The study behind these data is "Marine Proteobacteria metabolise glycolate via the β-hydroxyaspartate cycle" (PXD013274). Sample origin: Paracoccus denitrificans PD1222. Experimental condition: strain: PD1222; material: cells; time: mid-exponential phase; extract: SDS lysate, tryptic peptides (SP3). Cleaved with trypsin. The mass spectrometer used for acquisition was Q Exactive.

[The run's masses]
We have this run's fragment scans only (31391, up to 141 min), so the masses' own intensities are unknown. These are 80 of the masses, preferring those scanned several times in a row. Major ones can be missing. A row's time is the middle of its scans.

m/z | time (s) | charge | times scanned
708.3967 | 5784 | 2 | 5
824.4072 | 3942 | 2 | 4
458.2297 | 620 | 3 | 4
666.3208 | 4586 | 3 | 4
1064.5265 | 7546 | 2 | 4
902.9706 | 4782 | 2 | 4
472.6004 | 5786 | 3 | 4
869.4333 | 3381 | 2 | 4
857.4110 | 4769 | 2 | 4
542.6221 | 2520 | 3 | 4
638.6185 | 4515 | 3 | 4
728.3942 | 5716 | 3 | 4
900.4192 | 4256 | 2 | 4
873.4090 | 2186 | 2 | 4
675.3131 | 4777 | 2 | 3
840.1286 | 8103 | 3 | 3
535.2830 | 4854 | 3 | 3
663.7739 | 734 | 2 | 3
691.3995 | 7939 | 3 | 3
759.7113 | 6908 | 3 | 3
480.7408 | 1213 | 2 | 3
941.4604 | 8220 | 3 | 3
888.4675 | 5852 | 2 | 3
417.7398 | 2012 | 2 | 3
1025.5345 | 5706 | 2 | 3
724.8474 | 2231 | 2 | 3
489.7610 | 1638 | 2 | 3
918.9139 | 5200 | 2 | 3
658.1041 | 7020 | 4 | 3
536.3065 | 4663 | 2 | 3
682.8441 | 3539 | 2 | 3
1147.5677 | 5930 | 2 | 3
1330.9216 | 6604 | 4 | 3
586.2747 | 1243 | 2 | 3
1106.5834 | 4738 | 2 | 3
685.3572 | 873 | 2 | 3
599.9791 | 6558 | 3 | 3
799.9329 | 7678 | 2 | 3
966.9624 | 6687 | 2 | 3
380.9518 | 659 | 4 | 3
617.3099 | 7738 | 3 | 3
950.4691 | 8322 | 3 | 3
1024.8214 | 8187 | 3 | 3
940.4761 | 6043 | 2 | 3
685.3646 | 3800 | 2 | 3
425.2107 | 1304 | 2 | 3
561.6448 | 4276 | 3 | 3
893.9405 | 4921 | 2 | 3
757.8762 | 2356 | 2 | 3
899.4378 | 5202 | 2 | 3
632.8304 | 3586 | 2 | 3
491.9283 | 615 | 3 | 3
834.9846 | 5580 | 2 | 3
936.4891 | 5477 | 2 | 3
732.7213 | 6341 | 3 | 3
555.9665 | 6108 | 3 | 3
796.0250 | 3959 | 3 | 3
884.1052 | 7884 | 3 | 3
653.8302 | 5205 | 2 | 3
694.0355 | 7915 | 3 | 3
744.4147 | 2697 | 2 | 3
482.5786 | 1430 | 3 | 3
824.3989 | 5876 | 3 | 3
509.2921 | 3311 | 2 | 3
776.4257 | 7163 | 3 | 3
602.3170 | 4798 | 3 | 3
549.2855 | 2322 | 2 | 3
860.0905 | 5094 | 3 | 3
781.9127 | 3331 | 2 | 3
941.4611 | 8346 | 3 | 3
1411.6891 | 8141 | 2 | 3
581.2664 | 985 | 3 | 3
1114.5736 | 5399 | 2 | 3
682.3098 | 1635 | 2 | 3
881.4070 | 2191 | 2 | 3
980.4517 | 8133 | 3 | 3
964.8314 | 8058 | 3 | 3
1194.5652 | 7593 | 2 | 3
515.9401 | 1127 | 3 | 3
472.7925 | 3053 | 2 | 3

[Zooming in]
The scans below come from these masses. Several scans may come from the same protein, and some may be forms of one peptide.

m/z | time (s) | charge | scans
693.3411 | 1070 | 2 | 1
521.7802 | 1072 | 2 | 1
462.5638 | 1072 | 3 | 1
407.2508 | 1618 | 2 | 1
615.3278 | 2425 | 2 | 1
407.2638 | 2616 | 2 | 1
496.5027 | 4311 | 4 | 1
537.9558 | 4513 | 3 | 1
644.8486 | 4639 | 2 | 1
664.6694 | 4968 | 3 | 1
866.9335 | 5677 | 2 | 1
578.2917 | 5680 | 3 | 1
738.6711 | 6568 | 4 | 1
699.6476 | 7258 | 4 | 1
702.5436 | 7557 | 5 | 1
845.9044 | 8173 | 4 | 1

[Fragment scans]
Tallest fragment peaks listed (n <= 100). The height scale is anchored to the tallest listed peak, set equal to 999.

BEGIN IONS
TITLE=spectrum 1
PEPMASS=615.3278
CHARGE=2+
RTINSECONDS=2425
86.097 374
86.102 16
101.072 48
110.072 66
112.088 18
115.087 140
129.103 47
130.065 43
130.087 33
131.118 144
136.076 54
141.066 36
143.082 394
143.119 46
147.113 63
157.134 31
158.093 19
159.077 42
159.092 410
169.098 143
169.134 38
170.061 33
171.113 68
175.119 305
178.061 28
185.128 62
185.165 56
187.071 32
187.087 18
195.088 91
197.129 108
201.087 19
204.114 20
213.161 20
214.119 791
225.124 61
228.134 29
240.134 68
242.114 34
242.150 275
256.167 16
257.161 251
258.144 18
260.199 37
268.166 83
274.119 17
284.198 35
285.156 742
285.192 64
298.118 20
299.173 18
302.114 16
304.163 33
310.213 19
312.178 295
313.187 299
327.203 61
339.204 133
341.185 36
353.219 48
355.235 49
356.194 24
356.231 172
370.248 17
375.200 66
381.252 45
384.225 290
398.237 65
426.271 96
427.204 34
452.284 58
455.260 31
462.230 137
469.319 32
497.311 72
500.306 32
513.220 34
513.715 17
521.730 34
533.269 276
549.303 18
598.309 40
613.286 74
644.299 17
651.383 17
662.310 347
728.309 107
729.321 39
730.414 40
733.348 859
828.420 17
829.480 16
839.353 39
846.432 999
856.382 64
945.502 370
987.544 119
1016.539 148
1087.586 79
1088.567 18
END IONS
Assignments:
86.097,L/I immonium
112.088,R-NH3 immonium
115.087,a_2
141.066,int AS-H2O
143.082,b_2
143.119,int AV-CO
157.134,int LA-CO
158.093,y_1-NH3
159.077,int AS
171.113,int AV
175.119,y_1
185.128,int LA
185.165,int VL-CO
201.087,int AE
213.161,int VL
214.119,b_3
242.150,int AAV
257.161,a_4
284.198,int AVL
285.156,b_4
304.163,y_2
313.187,int AAAV
355.235,int AAVL
356.231,a_5
375.200,y_3
384.225,b_5
462.230,y_4
497.311,b_6
533.269,y_5
644.299,y_6-H2O
662.310,y_6
733.348,y_7
828.420,y_8-H2O
846.432,y_8
945.502,y_9
1016.539,y_10
1087.586,y_11
Proposed peptides:
* AAAAVLAEASAER (prob. 99%)
Protein: Gamma-glutamyl phosphate reductase (proA, A1BAM3)

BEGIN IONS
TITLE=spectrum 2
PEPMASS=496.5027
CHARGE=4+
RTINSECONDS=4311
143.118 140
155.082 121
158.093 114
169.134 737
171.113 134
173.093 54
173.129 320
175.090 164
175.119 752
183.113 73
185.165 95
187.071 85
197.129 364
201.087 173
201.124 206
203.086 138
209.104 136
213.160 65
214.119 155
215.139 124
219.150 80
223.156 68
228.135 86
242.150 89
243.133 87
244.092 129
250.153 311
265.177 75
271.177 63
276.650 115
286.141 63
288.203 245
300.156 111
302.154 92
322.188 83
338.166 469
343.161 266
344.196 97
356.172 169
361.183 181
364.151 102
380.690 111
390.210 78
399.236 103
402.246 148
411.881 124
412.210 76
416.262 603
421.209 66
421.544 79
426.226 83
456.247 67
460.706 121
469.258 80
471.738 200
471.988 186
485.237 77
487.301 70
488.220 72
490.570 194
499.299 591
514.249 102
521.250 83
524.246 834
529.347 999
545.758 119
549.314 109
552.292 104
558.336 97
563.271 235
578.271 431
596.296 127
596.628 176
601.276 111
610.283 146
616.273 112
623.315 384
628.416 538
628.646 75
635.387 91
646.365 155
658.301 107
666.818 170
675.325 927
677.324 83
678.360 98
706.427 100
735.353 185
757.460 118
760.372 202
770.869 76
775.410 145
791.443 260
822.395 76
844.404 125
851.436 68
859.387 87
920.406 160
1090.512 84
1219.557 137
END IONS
Assignments:
158.093,y_1-NH3
169.134,a_2
175.119,y_1
197.129,b_2
300.156,int LEG
322.188,int AHL
344.196,int PVF
356.172,int FAH
361.183,y_3
380.690,y_6^2+
460.706,y_7^2+
469.258,int FAHL
471.738,y_16^4+
471.988,y_16^4+ 13C
490.570,y_12^3+
514.249,y_13^3+
524.246,y_4
545.758,y_9^2+
552.292,int PVFAH
563.271,y_14^3+
596.296,y_15^3+
596.628,y_15^3+ 13C
601.276,y_10-H2O^2+
610.283,y_10^2+
623.315,y_5
628.646,y_16^3+
666.818,y_11^2+
735.353,y_12^2+
760.372,y_6
770.869,y_13^2+
844.404,y_14^2+
920.406,y_7
1090.512,y_9
1219.557,y_10
Proposed peptides:
* VPVFAHLEGIC(cam)HVYADR (prob. 99%)
Protein: Gamma-glutamyl phosphate reductase (proA, A1BAM3)
Probably co-isolated: VNELSDAEVLQIR (3+), giving b_2 214.119, y_2 288.203, b_3 343.161, y_3 416.262, b_4 456.247, y_4 529.347, y_5 628.416, b_6 658.301, y_6 757.460

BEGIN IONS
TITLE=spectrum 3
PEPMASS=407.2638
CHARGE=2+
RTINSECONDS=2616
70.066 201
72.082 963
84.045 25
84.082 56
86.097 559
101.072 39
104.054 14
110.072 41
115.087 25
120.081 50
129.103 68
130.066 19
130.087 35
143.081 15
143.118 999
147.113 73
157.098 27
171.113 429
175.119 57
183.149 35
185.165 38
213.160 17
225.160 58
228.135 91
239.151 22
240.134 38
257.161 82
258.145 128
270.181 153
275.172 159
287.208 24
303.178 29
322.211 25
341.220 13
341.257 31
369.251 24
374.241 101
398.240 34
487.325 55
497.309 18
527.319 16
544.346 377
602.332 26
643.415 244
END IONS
Assignments:
72.082,V immonium
84.045,Q-NH3 immonium
84.082,K-NH3 immonium
86.097,L/I immonium
101.072,Q immonium
129.103,y_1-H2O
130.087,y_1-NH3
143.118,a_2
147.113,y_1
157.098,int VG
171.113,b_2
185.165,int LV-CO
213.160,int LV
228.135,int VQ
257.161,y_2-H2O
258.145,y_2-NH3
270.181,b_3
275.172,y_2
322.211,y_6^2+
341.220,int LVQ
369.251,int VGLV
374.241,y_3
398.240,int GLVQ
487.325,y_4
527.319,y_5-NH3
544.346,y_5
643.415,y_6
Proposed peptides:
* GLVGLVQK (prob. 99%)
Protein: Gamma-glutamyl phosphate reductase (proA, A1BAM3)

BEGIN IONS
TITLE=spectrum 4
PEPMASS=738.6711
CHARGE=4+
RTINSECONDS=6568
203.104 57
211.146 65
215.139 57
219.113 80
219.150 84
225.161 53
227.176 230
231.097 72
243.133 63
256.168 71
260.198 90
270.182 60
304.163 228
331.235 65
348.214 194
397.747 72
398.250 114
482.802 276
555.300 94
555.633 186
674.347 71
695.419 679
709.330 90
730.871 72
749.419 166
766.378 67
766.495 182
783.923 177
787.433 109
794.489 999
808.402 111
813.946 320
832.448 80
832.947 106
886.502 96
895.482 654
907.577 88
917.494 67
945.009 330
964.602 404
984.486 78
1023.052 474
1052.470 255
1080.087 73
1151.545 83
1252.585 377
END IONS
Assignments:
211.146,int PL
256.168,int GVV
260.198,y_2
270.182,int LGV
331.235,y_3
348.214,b_7^2+
397.747,b_8^2+
482.802,b_10^2+
695.419,b_7
749.419,y_15^2+
766.495,a_8
794.489,b_8
813.946,y_16^2+
895.482,y_17^2+
907.577,b_9
945.009,y_18^2+
964.602,b_10
1023.052,y_20^2+
Proposed peptides:
* RVATPLGVIGVVYESRPNVTADAAALALK (prob. 90%)
Protein: Gamma-glutamyl phosphate reductase (proA, A1BAM3)

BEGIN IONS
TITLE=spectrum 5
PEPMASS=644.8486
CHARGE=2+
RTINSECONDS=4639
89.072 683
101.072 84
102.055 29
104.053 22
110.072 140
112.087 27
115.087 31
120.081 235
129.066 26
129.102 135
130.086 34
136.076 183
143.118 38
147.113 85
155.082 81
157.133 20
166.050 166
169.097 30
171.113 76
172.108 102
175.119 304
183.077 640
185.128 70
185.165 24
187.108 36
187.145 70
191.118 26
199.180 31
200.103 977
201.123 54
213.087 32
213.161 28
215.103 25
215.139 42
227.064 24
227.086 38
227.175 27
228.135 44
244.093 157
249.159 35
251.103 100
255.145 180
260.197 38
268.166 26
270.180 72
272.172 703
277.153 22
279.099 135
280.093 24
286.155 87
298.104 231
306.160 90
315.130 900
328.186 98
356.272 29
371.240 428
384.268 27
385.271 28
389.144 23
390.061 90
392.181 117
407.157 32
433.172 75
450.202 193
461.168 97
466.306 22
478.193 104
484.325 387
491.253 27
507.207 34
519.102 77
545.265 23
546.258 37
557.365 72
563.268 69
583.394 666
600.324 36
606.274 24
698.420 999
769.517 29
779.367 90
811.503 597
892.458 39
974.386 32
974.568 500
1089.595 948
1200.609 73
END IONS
Assignments:
101.072,Q immonium
112.087,R-NH3 immonium
136.076,Y immonium
172.108,a_2
175.119,y_1
183.077,b_2-NH3
185.165,int VI-CO
187.108,int DV-CO
200.103,b_2
213.161,int VI
215.103,int DV
244.093,int QD
249.159,int YI-CO
251.103,int DY-CO
255.145,y_2-NH3
272.172,y_2
277.153,int YI
279.099,int DY
298.104,b_3-NH3
315.130,b_3
328.186,int IDV
371.240,y_3
392.181,int DYI
407.157,int QDY
450.202,a_4
461.168,b_4-NH3
478.193,b_4
484.325,y_4
491.253,int YIDV
507.207,int DYID
583.394,y_5
600.324,y_10-H2O^2+
698.420,y_6
811.503,y_7
974.568,y_8
1089.595,y_9
Proposed peptides:
* AQDYIDVIVPR (prob. 99%)
Protein: Gamma-glutamyl phosphate reductase (proA, A1BAM3)

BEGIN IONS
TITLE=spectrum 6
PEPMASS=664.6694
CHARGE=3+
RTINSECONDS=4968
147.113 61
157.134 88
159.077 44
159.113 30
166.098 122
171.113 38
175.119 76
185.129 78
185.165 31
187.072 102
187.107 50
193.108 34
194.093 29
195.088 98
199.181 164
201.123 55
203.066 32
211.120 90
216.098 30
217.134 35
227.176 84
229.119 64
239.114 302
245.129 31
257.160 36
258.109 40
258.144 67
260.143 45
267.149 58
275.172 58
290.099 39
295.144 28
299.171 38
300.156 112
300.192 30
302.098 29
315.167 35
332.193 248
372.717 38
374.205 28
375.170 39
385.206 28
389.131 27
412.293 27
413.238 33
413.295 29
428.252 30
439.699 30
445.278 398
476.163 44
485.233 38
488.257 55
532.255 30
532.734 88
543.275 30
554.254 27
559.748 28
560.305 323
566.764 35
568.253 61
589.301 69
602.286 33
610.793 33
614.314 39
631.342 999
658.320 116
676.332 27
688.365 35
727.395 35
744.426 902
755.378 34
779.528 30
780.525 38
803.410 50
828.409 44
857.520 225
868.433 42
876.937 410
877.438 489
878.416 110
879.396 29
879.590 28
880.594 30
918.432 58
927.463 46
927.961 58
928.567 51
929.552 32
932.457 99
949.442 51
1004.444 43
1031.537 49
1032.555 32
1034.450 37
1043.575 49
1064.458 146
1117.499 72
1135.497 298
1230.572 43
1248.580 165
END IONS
Assignments:
147.113,y_1
157.134,int AL-CO
159.077,int DA-CO
171.113,int LG
185.129,int AL
187.072,int DA
199.181,int LI-CO
201.123,int DL-CO
203.066,int SD
227.176,int LI
229.119,int DL
257.160,y_2-H2O
258.109,int ADA
258.144,y_2-NH3
260.143,b_2
275.172,y_2
290.099,int SSD
299.171,int LGQ
300.156,int DAL
302.098,int DAD
315.167,y_3-NH3
332.193,y_3
372.717,y_7^2+
375.170,b_3
389.131,int SDAD
413.238,int DALI
428.252,y_4-NH3
439.699,b_8^2+
445.278,y_4
488.257,b_4
532.734,b_10^2+
543.275,y_5-NH3
560.305,y_5
568.253,b_11^2+
589.301,b_5
614.314,y_6-NH3
631.342,y_6
658.320,b_6-H2O
676.332,b_6
727.395,y_7-NH3
744.426,y_7
1043.575,y_10
1064.458,b_10
1135.497,b_11
1230.572,b_12-H2O
1248.580,b_12
Proposed peptides:
* MKDLTSSDADALIADLGQK (prob. 99%)
Protein: Gamma-glutamyl phosphate reductase (proA, A1BAM3)

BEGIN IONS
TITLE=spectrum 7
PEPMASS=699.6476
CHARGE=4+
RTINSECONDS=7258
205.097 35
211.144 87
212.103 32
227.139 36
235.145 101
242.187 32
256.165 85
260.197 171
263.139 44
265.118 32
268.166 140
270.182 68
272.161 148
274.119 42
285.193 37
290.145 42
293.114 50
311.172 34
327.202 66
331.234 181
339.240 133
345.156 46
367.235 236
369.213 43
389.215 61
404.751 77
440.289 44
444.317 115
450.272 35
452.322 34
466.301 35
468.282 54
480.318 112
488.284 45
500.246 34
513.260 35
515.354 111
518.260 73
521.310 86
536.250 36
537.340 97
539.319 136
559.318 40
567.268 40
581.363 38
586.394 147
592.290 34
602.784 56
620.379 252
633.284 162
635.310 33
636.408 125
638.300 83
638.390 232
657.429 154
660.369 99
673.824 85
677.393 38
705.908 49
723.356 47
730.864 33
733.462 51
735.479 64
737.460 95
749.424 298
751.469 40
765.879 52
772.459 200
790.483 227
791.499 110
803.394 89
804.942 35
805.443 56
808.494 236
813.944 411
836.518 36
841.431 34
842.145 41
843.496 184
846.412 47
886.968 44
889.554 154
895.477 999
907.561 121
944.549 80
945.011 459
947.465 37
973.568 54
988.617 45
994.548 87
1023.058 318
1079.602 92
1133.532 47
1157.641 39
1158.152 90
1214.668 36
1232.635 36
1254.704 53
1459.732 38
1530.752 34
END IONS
Compared with scan 4, the neutral mass is about 156.09 Da lighter. Shared peaks include scan 4's y_2, y_3, y_15^2+, y_16^2+, y_17^2+, y_18^2+ and y_20^2+. Shifted by that mass: that scan's b_7 to 539.319 (b_6 here), b_8 to 638.390 (b_7 here), b_9 to 751.469 (b_8 here), b_10 to 808.494 (b_9 here).
Assignments:
211.144,int PL
212.103,int PN
235.145,int VY-CO
242.187,y_2-H2O
256.165,int GVV
260.197,y_2
263.139,int VY
265.118,int YE-CO
268.166,int PLG
270.182,int LGV
272.161,b_3
293.114,int YE
311.172,int PNV
327.202,int GVIG
331.234,y_3
367.235,int PLGV
369.213,b_4
444.317,y_4
480.318,int PLGVI
515.354,y_5
521.310,b_6-H2O
536.250,int YESR
537.340,int PLGVIG
539.319,b_6
586.394,y_6
620.379,b_7-H2O
638.390,b_7
657.429,y_7
705.908,y_14^2+
733.462,b_8-H2O
749.424,y_15^2+
751.469,b_8
772.459,y_8
790.483,b_9-H2O
804.942,y_16-H2O^2+
805.443,y_16-H2O^2+ 13C
808.494,b_9
813.944,y_16^2+
842.145,y_25^3+
843.496,y_9
886.968,y_17-NH3^2+
889.554,b_10-H2O
895.477,y_17^2+
907.561,b_10
944.549,y_10
945.011,y_18^2+
988.617,b_11-H2O
994.548,y_19^2+
1023.058,y_20^2+
1079.602,y_21^2+
1254.704,y_13
Proposed peptides:
* VATPLGVIGVVYESRPNVTADAAALALK (prob. 99%)
Protein: Gamma-glutamyl phosphate reductase (proA, A1BAM3)

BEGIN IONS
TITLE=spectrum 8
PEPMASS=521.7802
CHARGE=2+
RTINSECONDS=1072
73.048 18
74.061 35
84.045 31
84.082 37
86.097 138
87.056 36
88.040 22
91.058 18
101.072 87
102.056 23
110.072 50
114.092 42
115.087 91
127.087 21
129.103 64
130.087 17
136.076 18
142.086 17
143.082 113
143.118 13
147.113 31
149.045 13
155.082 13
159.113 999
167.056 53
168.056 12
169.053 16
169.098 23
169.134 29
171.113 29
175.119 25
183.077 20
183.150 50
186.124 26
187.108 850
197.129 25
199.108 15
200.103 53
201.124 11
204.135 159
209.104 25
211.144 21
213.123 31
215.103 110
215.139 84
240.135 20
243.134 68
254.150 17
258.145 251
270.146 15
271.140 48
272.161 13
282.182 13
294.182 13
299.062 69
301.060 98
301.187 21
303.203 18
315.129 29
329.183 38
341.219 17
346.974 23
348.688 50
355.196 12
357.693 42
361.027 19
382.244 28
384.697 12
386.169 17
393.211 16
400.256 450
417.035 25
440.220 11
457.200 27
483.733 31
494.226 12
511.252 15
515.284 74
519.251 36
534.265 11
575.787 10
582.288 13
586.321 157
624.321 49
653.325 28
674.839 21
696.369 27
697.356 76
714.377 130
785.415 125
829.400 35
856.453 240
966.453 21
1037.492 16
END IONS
Assignments:
84.045,Q-NH3 immonium
84.082,K-NH3 immonium
88.040,D immonium
101.072,Q immonium
115.087,int AA-CO
129.103,y_1-H2O
130.087,y_1-NH3
143.082,int AA
143.118,int VA-CO
147.113,y_1
159.113,a_2
169.098,b_2-H2O
169.134,int PV-CO
171.113,int VA
186.124,y_2-H2O
187.108,b_2
197.129,int PV
200.103,int AQ
204.135,y_2
240.135,b_3-H2O
254.150,int PVG
258.145,b_3
271.140,int AAQ
301.187,a_4
303.203,y_3
315.129,int QAD
329.183,b_4
348.688,y_7-H2O^2+
357.693,y_7^2+
382.244,y_4-H2O
384.697,y_8-NH3^2+
386.169,int AQAD
393.211,y_8^2+
400.256,y_4
511.252,b_6-NH3
515.284,y_5
586.321,y_6
696.369,y_7-H2O
697.356,y_7-NH3
714.377,y_7
785.415,y_8
856.453,y_9
Proposed peptides:
* SVAAQADPVGK (prob. 99%)
Protein: Gamma-glutamyl phosphate reductase (proA, A1BAM3)

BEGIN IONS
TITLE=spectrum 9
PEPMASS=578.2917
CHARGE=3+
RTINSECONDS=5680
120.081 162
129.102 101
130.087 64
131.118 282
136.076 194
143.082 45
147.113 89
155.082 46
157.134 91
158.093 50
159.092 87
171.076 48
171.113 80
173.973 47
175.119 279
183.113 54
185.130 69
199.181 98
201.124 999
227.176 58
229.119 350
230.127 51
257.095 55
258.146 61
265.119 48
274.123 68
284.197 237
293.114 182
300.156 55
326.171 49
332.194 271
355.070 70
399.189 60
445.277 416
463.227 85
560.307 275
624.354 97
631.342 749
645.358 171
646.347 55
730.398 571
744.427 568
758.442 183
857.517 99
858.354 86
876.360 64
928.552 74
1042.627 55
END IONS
Against scan 6, this peptide measures about 259.13 Da lighter. The peaks in common include scan 6's y_1, y_3, y_4, y_5, y_6 and y_7. Moved by the same mass: scan 6's b_4 to 229.119 (b_2 here), b_11 to 876.360 (b_9 here).
Assignments:
129.102,y_1-H2O
130.087,y_1-NH3
147.113,y_1
157.134,int AL-CO
171.113,int LG
185.130,int AL
199.181,int LI-CO
201.124,a_2
227.176,int LI
229.119,b_2
258.146,y_2-NH3
300.156,int DAL
332.194,y_3
399.189,b_4-H2O
445.277,y_4
560.307,y_5
631.342,y_6
744.427,y_7
857.517,y_8
858.354,b_9-H2O
876.360,b_9
928.552,y_9
Proposed peptides:
* DLTSSDADALIADLGQK (prob. 99%)
Protein: Gamma-glutamyl phosphate reductase (proA, A1BAM3)

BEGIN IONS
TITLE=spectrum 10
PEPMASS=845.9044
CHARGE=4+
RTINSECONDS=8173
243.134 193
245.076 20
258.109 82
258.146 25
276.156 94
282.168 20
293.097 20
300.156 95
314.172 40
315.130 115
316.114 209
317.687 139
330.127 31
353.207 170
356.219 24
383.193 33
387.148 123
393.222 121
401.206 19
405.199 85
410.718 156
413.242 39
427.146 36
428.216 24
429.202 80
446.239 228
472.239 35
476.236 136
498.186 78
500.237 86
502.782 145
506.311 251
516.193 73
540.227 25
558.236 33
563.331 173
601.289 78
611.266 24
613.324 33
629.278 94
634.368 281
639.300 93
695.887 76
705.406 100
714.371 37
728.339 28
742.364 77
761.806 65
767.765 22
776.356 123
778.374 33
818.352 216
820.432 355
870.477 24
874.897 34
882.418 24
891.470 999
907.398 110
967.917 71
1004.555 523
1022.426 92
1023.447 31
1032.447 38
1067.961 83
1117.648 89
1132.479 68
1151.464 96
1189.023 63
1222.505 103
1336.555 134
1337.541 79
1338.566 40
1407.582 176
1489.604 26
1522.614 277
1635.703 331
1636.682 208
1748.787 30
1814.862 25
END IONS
Assignments:
243.134,int LE
245.076,int ED
258.109,int AAD
258.146,y_2-H2O
276.156,y_2
282.168,b_6^2+
300.156,int DAI
314.172,int LEA
315.130,int NAE
316.114,int AED
317.687,b_7^2+
330.127,int EAE
353.207,b_8^2+
356.219,int ILE
393.222,b_4
405.199,y_3
410.718,b_9^2+
413.242,int DAIL
429.202,int EDAI
446.239,b_10^2+
476.236,y_4
502.782,b_11^2+
506.311,b_5
563.331,b_6
634.368,b_7
639.300,y_5
705.406,b_8
761.806,y_13^2+
776.356,y_6
818.352,y_14^2+
820.432,b_9
874.897,y_15^2+
891.470,b_10
907.398,y_7
967.917,y_17^2+
1004.555,b_11
1022.426,y_8
1023.447,y_18-H2O^2+
1032.447,y_18^2+
1067.961,y_19^2+
1117.648,b_12
1132.479,y_20^2+
1151.464,y_9
1189.023,y_21^2+
1222.505,y_10
1336.555,y_11
1407.582,y_12
1522.614,y_13
1635.703,y_14
1748.787,y_15
Proposed peptides:
* HAALIGAADAILEAEDAILDANAEDMHYAEEK (prob. 99%)
Protein: Gamma-glutamyl phosphate reductase (proA, A1BAM3)

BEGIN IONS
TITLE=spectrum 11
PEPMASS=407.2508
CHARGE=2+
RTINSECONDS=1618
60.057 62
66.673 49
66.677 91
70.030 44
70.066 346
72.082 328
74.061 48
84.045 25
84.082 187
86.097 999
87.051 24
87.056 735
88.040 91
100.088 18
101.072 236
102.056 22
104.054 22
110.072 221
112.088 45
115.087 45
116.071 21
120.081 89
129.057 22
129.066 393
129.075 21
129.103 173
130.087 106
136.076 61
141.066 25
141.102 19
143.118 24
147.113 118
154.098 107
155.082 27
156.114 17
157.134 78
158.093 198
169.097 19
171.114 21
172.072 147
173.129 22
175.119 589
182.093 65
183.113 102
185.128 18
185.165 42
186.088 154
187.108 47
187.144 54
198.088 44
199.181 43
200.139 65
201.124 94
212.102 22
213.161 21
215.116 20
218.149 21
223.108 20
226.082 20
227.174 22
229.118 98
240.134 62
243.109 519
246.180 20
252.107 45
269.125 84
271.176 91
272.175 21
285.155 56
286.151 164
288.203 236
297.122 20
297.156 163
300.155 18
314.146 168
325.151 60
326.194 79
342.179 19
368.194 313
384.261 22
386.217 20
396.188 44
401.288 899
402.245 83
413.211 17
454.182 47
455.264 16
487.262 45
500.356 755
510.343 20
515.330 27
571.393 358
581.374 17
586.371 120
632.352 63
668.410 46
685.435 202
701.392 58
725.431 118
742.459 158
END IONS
Assignments:
72.082,V immonium
86.097,L/I immonium
87.056,N immonium
101.072,a_2
112.088,R-NH3 immonium
129.066,b_2
143.118,int AV-CO
158.093,y_1-NH3
171.114,int AV
172.072,int GN
175.119,y_1
185.165,int VI-CO
186.088,int NA
199.181,int IL-CO
213.161,int VI
215.116,a_3
226.082,b_3-NH3
227.174,int IL
243.109,b_3
271.176,y_2-NH3
285.155,int NAV
286.151,a_4
288.203,y_2
297.122,b_4-NH3
314.146,b_4
342.179,int GNAV
384.261,y_3-NH3
396.188,b_5-NH3
401.288,y_3
413.211,b_5
500.356,y_4
571.393,y_5
668.410,y_6-NH3
685.435,y_6
725.431,y_7-NH3
742.459,y_7
Proposed peptides:
* AGNAVILR (prob. 99%)
Protein: Gamma-glutamyl phosphate reductase (proA, A1BAM3)

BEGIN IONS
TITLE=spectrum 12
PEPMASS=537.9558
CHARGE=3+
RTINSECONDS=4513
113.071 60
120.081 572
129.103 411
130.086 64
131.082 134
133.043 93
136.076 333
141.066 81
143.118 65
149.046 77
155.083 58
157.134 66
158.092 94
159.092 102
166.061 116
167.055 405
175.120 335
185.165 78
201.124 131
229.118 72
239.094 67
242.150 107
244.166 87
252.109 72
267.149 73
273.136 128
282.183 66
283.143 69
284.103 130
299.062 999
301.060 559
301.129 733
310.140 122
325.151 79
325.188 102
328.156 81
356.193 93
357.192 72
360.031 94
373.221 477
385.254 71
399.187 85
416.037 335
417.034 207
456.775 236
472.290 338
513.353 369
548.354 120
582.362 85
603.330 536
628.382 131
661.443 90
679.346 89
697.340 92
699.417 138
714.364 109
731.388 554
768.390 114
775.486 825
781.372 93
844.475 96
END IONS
Assignments:
158.092,y_1-NH3
175.120,y_1
242.150,int AGL
356.193,y_3-NH3
357.192,y_6-H2O^2+
373.221,y_3
399.187,int PETA
472.290,y_4
603.330,y_5
679.346,b_7-H2O
714.364,y_6-NH3
731.388,y_6
768.390,b_8
844.475,y_7
Proposed peptides:
* QAGLPETAIQMVPTR (prob. 99%)
Protein: Gamma-glutamyl phosphate reductase (proA, A1BAM3)

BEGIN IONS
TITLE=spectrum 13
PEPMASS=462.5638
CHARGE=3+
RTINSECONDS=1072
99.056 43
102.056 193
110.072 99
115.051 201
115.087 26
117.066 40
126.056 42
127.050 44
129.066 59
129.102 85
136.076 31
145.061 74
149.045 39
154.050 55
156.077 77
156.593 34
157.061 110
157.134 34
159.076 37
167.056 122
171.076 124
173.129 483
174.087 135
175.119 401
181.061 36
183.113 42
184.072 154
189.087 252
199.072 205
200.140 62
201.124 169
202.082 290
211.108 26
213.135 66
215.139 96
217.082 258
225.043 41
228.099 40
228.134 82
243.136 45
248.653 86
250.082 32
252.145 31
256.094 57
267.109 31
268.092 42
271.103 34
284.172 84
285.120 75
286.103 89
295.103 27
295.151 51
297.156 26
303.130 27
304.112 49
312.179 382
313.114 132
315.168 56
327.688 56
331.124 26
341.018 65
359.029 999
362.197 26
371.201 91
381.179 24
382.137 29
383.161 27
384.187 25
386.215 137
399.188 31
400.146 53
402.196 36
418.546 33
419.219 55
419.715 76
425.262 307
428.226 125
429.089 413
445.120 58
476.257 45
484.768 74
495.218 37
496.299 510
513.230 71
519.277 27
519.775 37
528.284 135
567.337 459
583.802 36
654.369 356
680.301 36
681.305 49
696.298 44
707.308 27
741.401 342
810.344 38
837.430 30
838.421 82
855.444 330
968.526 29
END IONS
Assignments:
102.056,E immonium
110.072,H immonium
115.051,b_2
117.066,int GS-CO
127.050,int GS-H2O
145.061,int GS
156.593,y_2^2+
159.076,int SA
173.129,int SL-CO
174.087,a_3
175.119,y_1
183.113,int SL-H2O
184.072,b_3-H2O
189.087,int SE-CO
199.072,int SE-H2O
200.140,int LN-CO
201.124,int SL
202.082,b_3
213.135,y_3^2+
217.082,int SE
228.134,int LN
248.653,y_4^2+
284.172,y_5^2+
286.103,int SES-H2O
295.151,y_2-NH3
297.156,int SLN-H2O
303.130,a_4
304.112,int SES
312.179,y_2
313.114,b_4-H2O
315.168,int SLN
327.688,y_6^2+
331.124,b_4
362.197,y_7-H2O^2+
371.201,y_7^2+
400.146,b_5-H2O
402.196,int SLNS
419.219,y_8-H2O^2+
419.715,y_8-NH3^2+
425.262,y_3
428.226,y_8^2+
476.257,y_9-NH3^2+
484.768,y_9^2+
496.299,y_4
513.230,b_6-H2O
519.277,y_10-H2O^2+
519.775,y_10-NH3^2+
528.284,y_10^2+
567.337,y_5
583.802,y_11-H2O^2+
654.369,y_6
741.401,y_7
837.430,y_8-H2O
838.421,y_8-NH3
855.444,y_8
968.526,y_9
Proposed peptides:
* GGSESLNSSAAIHR (prob. 99%)
Protein: Gamma-glutamyl phosphate reductase (proA, A1BAM3)

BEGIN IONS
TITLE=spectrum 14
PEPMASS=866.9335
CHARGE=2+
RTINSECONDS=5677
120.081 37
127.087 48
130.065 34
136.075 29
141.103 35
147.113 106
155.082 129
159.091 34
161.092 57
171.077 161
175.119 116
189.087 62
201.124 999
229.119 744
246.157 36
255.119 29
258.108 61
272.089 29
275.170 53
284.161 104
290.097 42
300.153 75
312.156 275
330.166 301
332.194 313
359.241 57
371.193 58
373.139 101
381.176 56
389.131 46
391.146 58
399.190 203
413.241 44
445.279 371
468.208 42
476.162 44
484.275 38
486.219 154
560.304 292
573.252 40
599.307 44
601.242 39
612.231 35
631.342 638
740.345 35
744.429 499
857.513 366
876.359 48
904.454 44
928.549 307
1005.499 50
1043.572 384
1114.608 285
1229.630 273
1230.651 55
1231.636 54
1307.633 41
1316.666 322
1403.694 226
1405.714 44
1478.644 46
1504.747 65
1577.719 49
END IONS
The same neutral mass as scan 9, at another charge and at about the same time. Recurring here: scan 9's y_1, y_3, y_4, y_5, y_6, y_7, y_8 and y_9.
Assignments:
147.113,y_1
161.092,int TS-CO
171.077,int TS-H2O
189.087,int TS
201.124,a_2
229.119,b_2
258.108,int ADA
272.089,int SSD-H2O
275.170,y_2
290.097,int SSD
300.153,int DAL
312.156,b_3-H2O
330.166,b_3
332.194,y_3
371.193,int ADAL
389.131,int SDAD
391.146,int TSSD
399.190,b_4-H2O
413.241,int DALI
445.279,y_4
486.219,b_5-H2O
560.304,y_5
601.242,b_6-H2O
631.342,y_6
744.429,y_7
857.513,y_8
876.359,b_9
928.549,y_9
1043.572,y_10
1114.608,y_11
1229.630,y_12
1316.666,y_13
1403.694,y_14
1504.747,y_15
Proposed peptides:
* DLTSSDADALIADLGQK (prob. 99%)
Protein: Gamma-glutamyl phosphate reductase (proA, A1BAM3)

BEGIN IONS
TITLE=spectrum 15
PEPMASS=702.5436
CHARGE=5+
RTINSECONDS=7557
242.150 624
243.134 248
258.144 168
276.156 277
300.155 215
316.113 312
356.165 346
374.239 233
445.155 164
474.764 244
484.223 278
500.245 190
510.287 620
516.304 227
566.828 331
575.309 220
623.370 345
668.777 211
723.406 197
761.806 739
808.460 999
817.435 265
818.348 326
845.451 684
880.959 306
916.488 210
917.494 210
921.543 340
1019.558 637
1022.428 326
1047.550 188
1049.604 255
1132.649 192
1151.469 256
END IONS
Relative to scan 10, this peptide measures about 128.09 Da heavier. Shared peaks include that scan's y_2, y_8, y_9, y_13^2+ and y_14^2+. Moved by the same mass, divided by the ion's charge: scan 10's b_9^2+ to 474.764 (b_10^2+ here), b_10 to 1019.558 (b_11 here), b_10^2+ to 510.287 (b_11^2+ here), b_11 to 1132.649 (b_12 here), b_11^2+ to 566.828 (b_12^2+ here).
Assignments:
242.150,int IGA
243.134,int LE
258.144,y_2-H2O
276.156,y_2
300.155,int DAI
316.113,int AED
445.155,int EAED
474.764,b_10^2+
510.287,b_11^2+
566.828,b_12^2+
623.370,b_13^2+
668.777,y_11^2+
723.406,b_15^2+
761.806,y_13^2+
818.348,y_14^2+
845.451,b_17^2+
880.959,b_18^2+
1019.558,b_11
1022.428,y_8
1132.649,b_12
1151.469,y_9
Proposed peptides:
* KHAALIGAADAILEAEDAILDANAEDMHYAEEK (prob. 90%)
Protein: Gamma-glutamyl phosphate reductase (proA, A1BAM3)

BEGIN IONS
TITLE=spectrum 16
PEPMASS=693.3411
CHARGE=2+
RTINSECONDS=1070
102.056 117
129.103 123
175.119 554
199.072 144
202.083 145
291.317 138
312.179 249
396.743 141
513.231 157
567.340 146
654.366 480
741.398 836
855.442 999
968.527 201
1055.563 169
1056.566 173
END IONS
The same neutral mass as scan 13, at another charge and at about the same time. The peaks in common include that scan's b_3, y_1, y_2, y_5, y_6, y_7, y_8 and y_9.
Assignments:
102.056,E immonium
175.119,y_1
202.083,b_3
312.179,y_2
513.231,b_6-H2O
567.340,y_5
654.366,y_6
741.398,y_7
855.442,y_8
968.527,y_9
1055.563,y_10
1056.566,y_10 13C
Proposed peptides:
* GGSESLNSSAAIHR (prob. 99%)
Protein: Gamma-glutamyl phosphate reductase (proA, A1BAM3)

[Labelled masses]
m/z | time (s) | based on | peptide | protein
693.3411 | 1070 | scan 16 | GGSESLNSSAAIHR | proA
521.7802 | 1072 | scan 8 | SVAAQADPVGK | proA
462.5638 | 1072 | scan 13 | GGSESLNSSAAIHR | proA
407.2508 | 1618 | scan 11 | AGNAVILR | proA
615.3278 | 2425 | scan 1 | AAAAVLAEASAER | proA
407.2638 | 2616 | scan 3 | GLVGLVQK | proA
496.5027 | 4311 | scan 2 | VPVFAHLEGIC(cam)HVYADR | proA
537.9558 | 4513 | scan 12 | QAGLPETAIQMVPTR | proA
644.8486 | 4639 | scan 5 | AQDYIDVIVPR | proA
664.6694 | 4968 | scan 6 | MKDLTSSDADALIADLGQK | proA
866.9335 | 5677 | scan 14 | DLTSSDADALIADLGQK | proA
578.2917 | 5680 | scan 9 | DLTSSDADALIADLGQK | proA
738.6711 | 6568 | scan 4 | RVATPLGVIGVVYESRPNVTADAAALALK | proA
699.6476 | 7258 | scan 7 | VATPLGVIGVVYESRPNVTADAAALALK | proA
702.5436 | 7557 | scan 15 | KHAALIGAADAILEAEDAILDANAEDMHYAEEK | proA
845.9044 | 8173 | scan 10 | HAALIGAADAILEAEDAILDANAEDMHYAEEK | proA

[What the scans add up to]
- Scans 1, 2, 3, 4, 5, 6, 7, 8, 9, 10, 11, 12, 13, 14, 15 and 16: 14 peptides of Gamma-glutamyl phosphate reductase (proA, A1BAM3). These scans cover residues 1-19, 22-67, 93-103, 118-168, 176-190, 201-211, 215-222 and 226-242 of its 423 residues.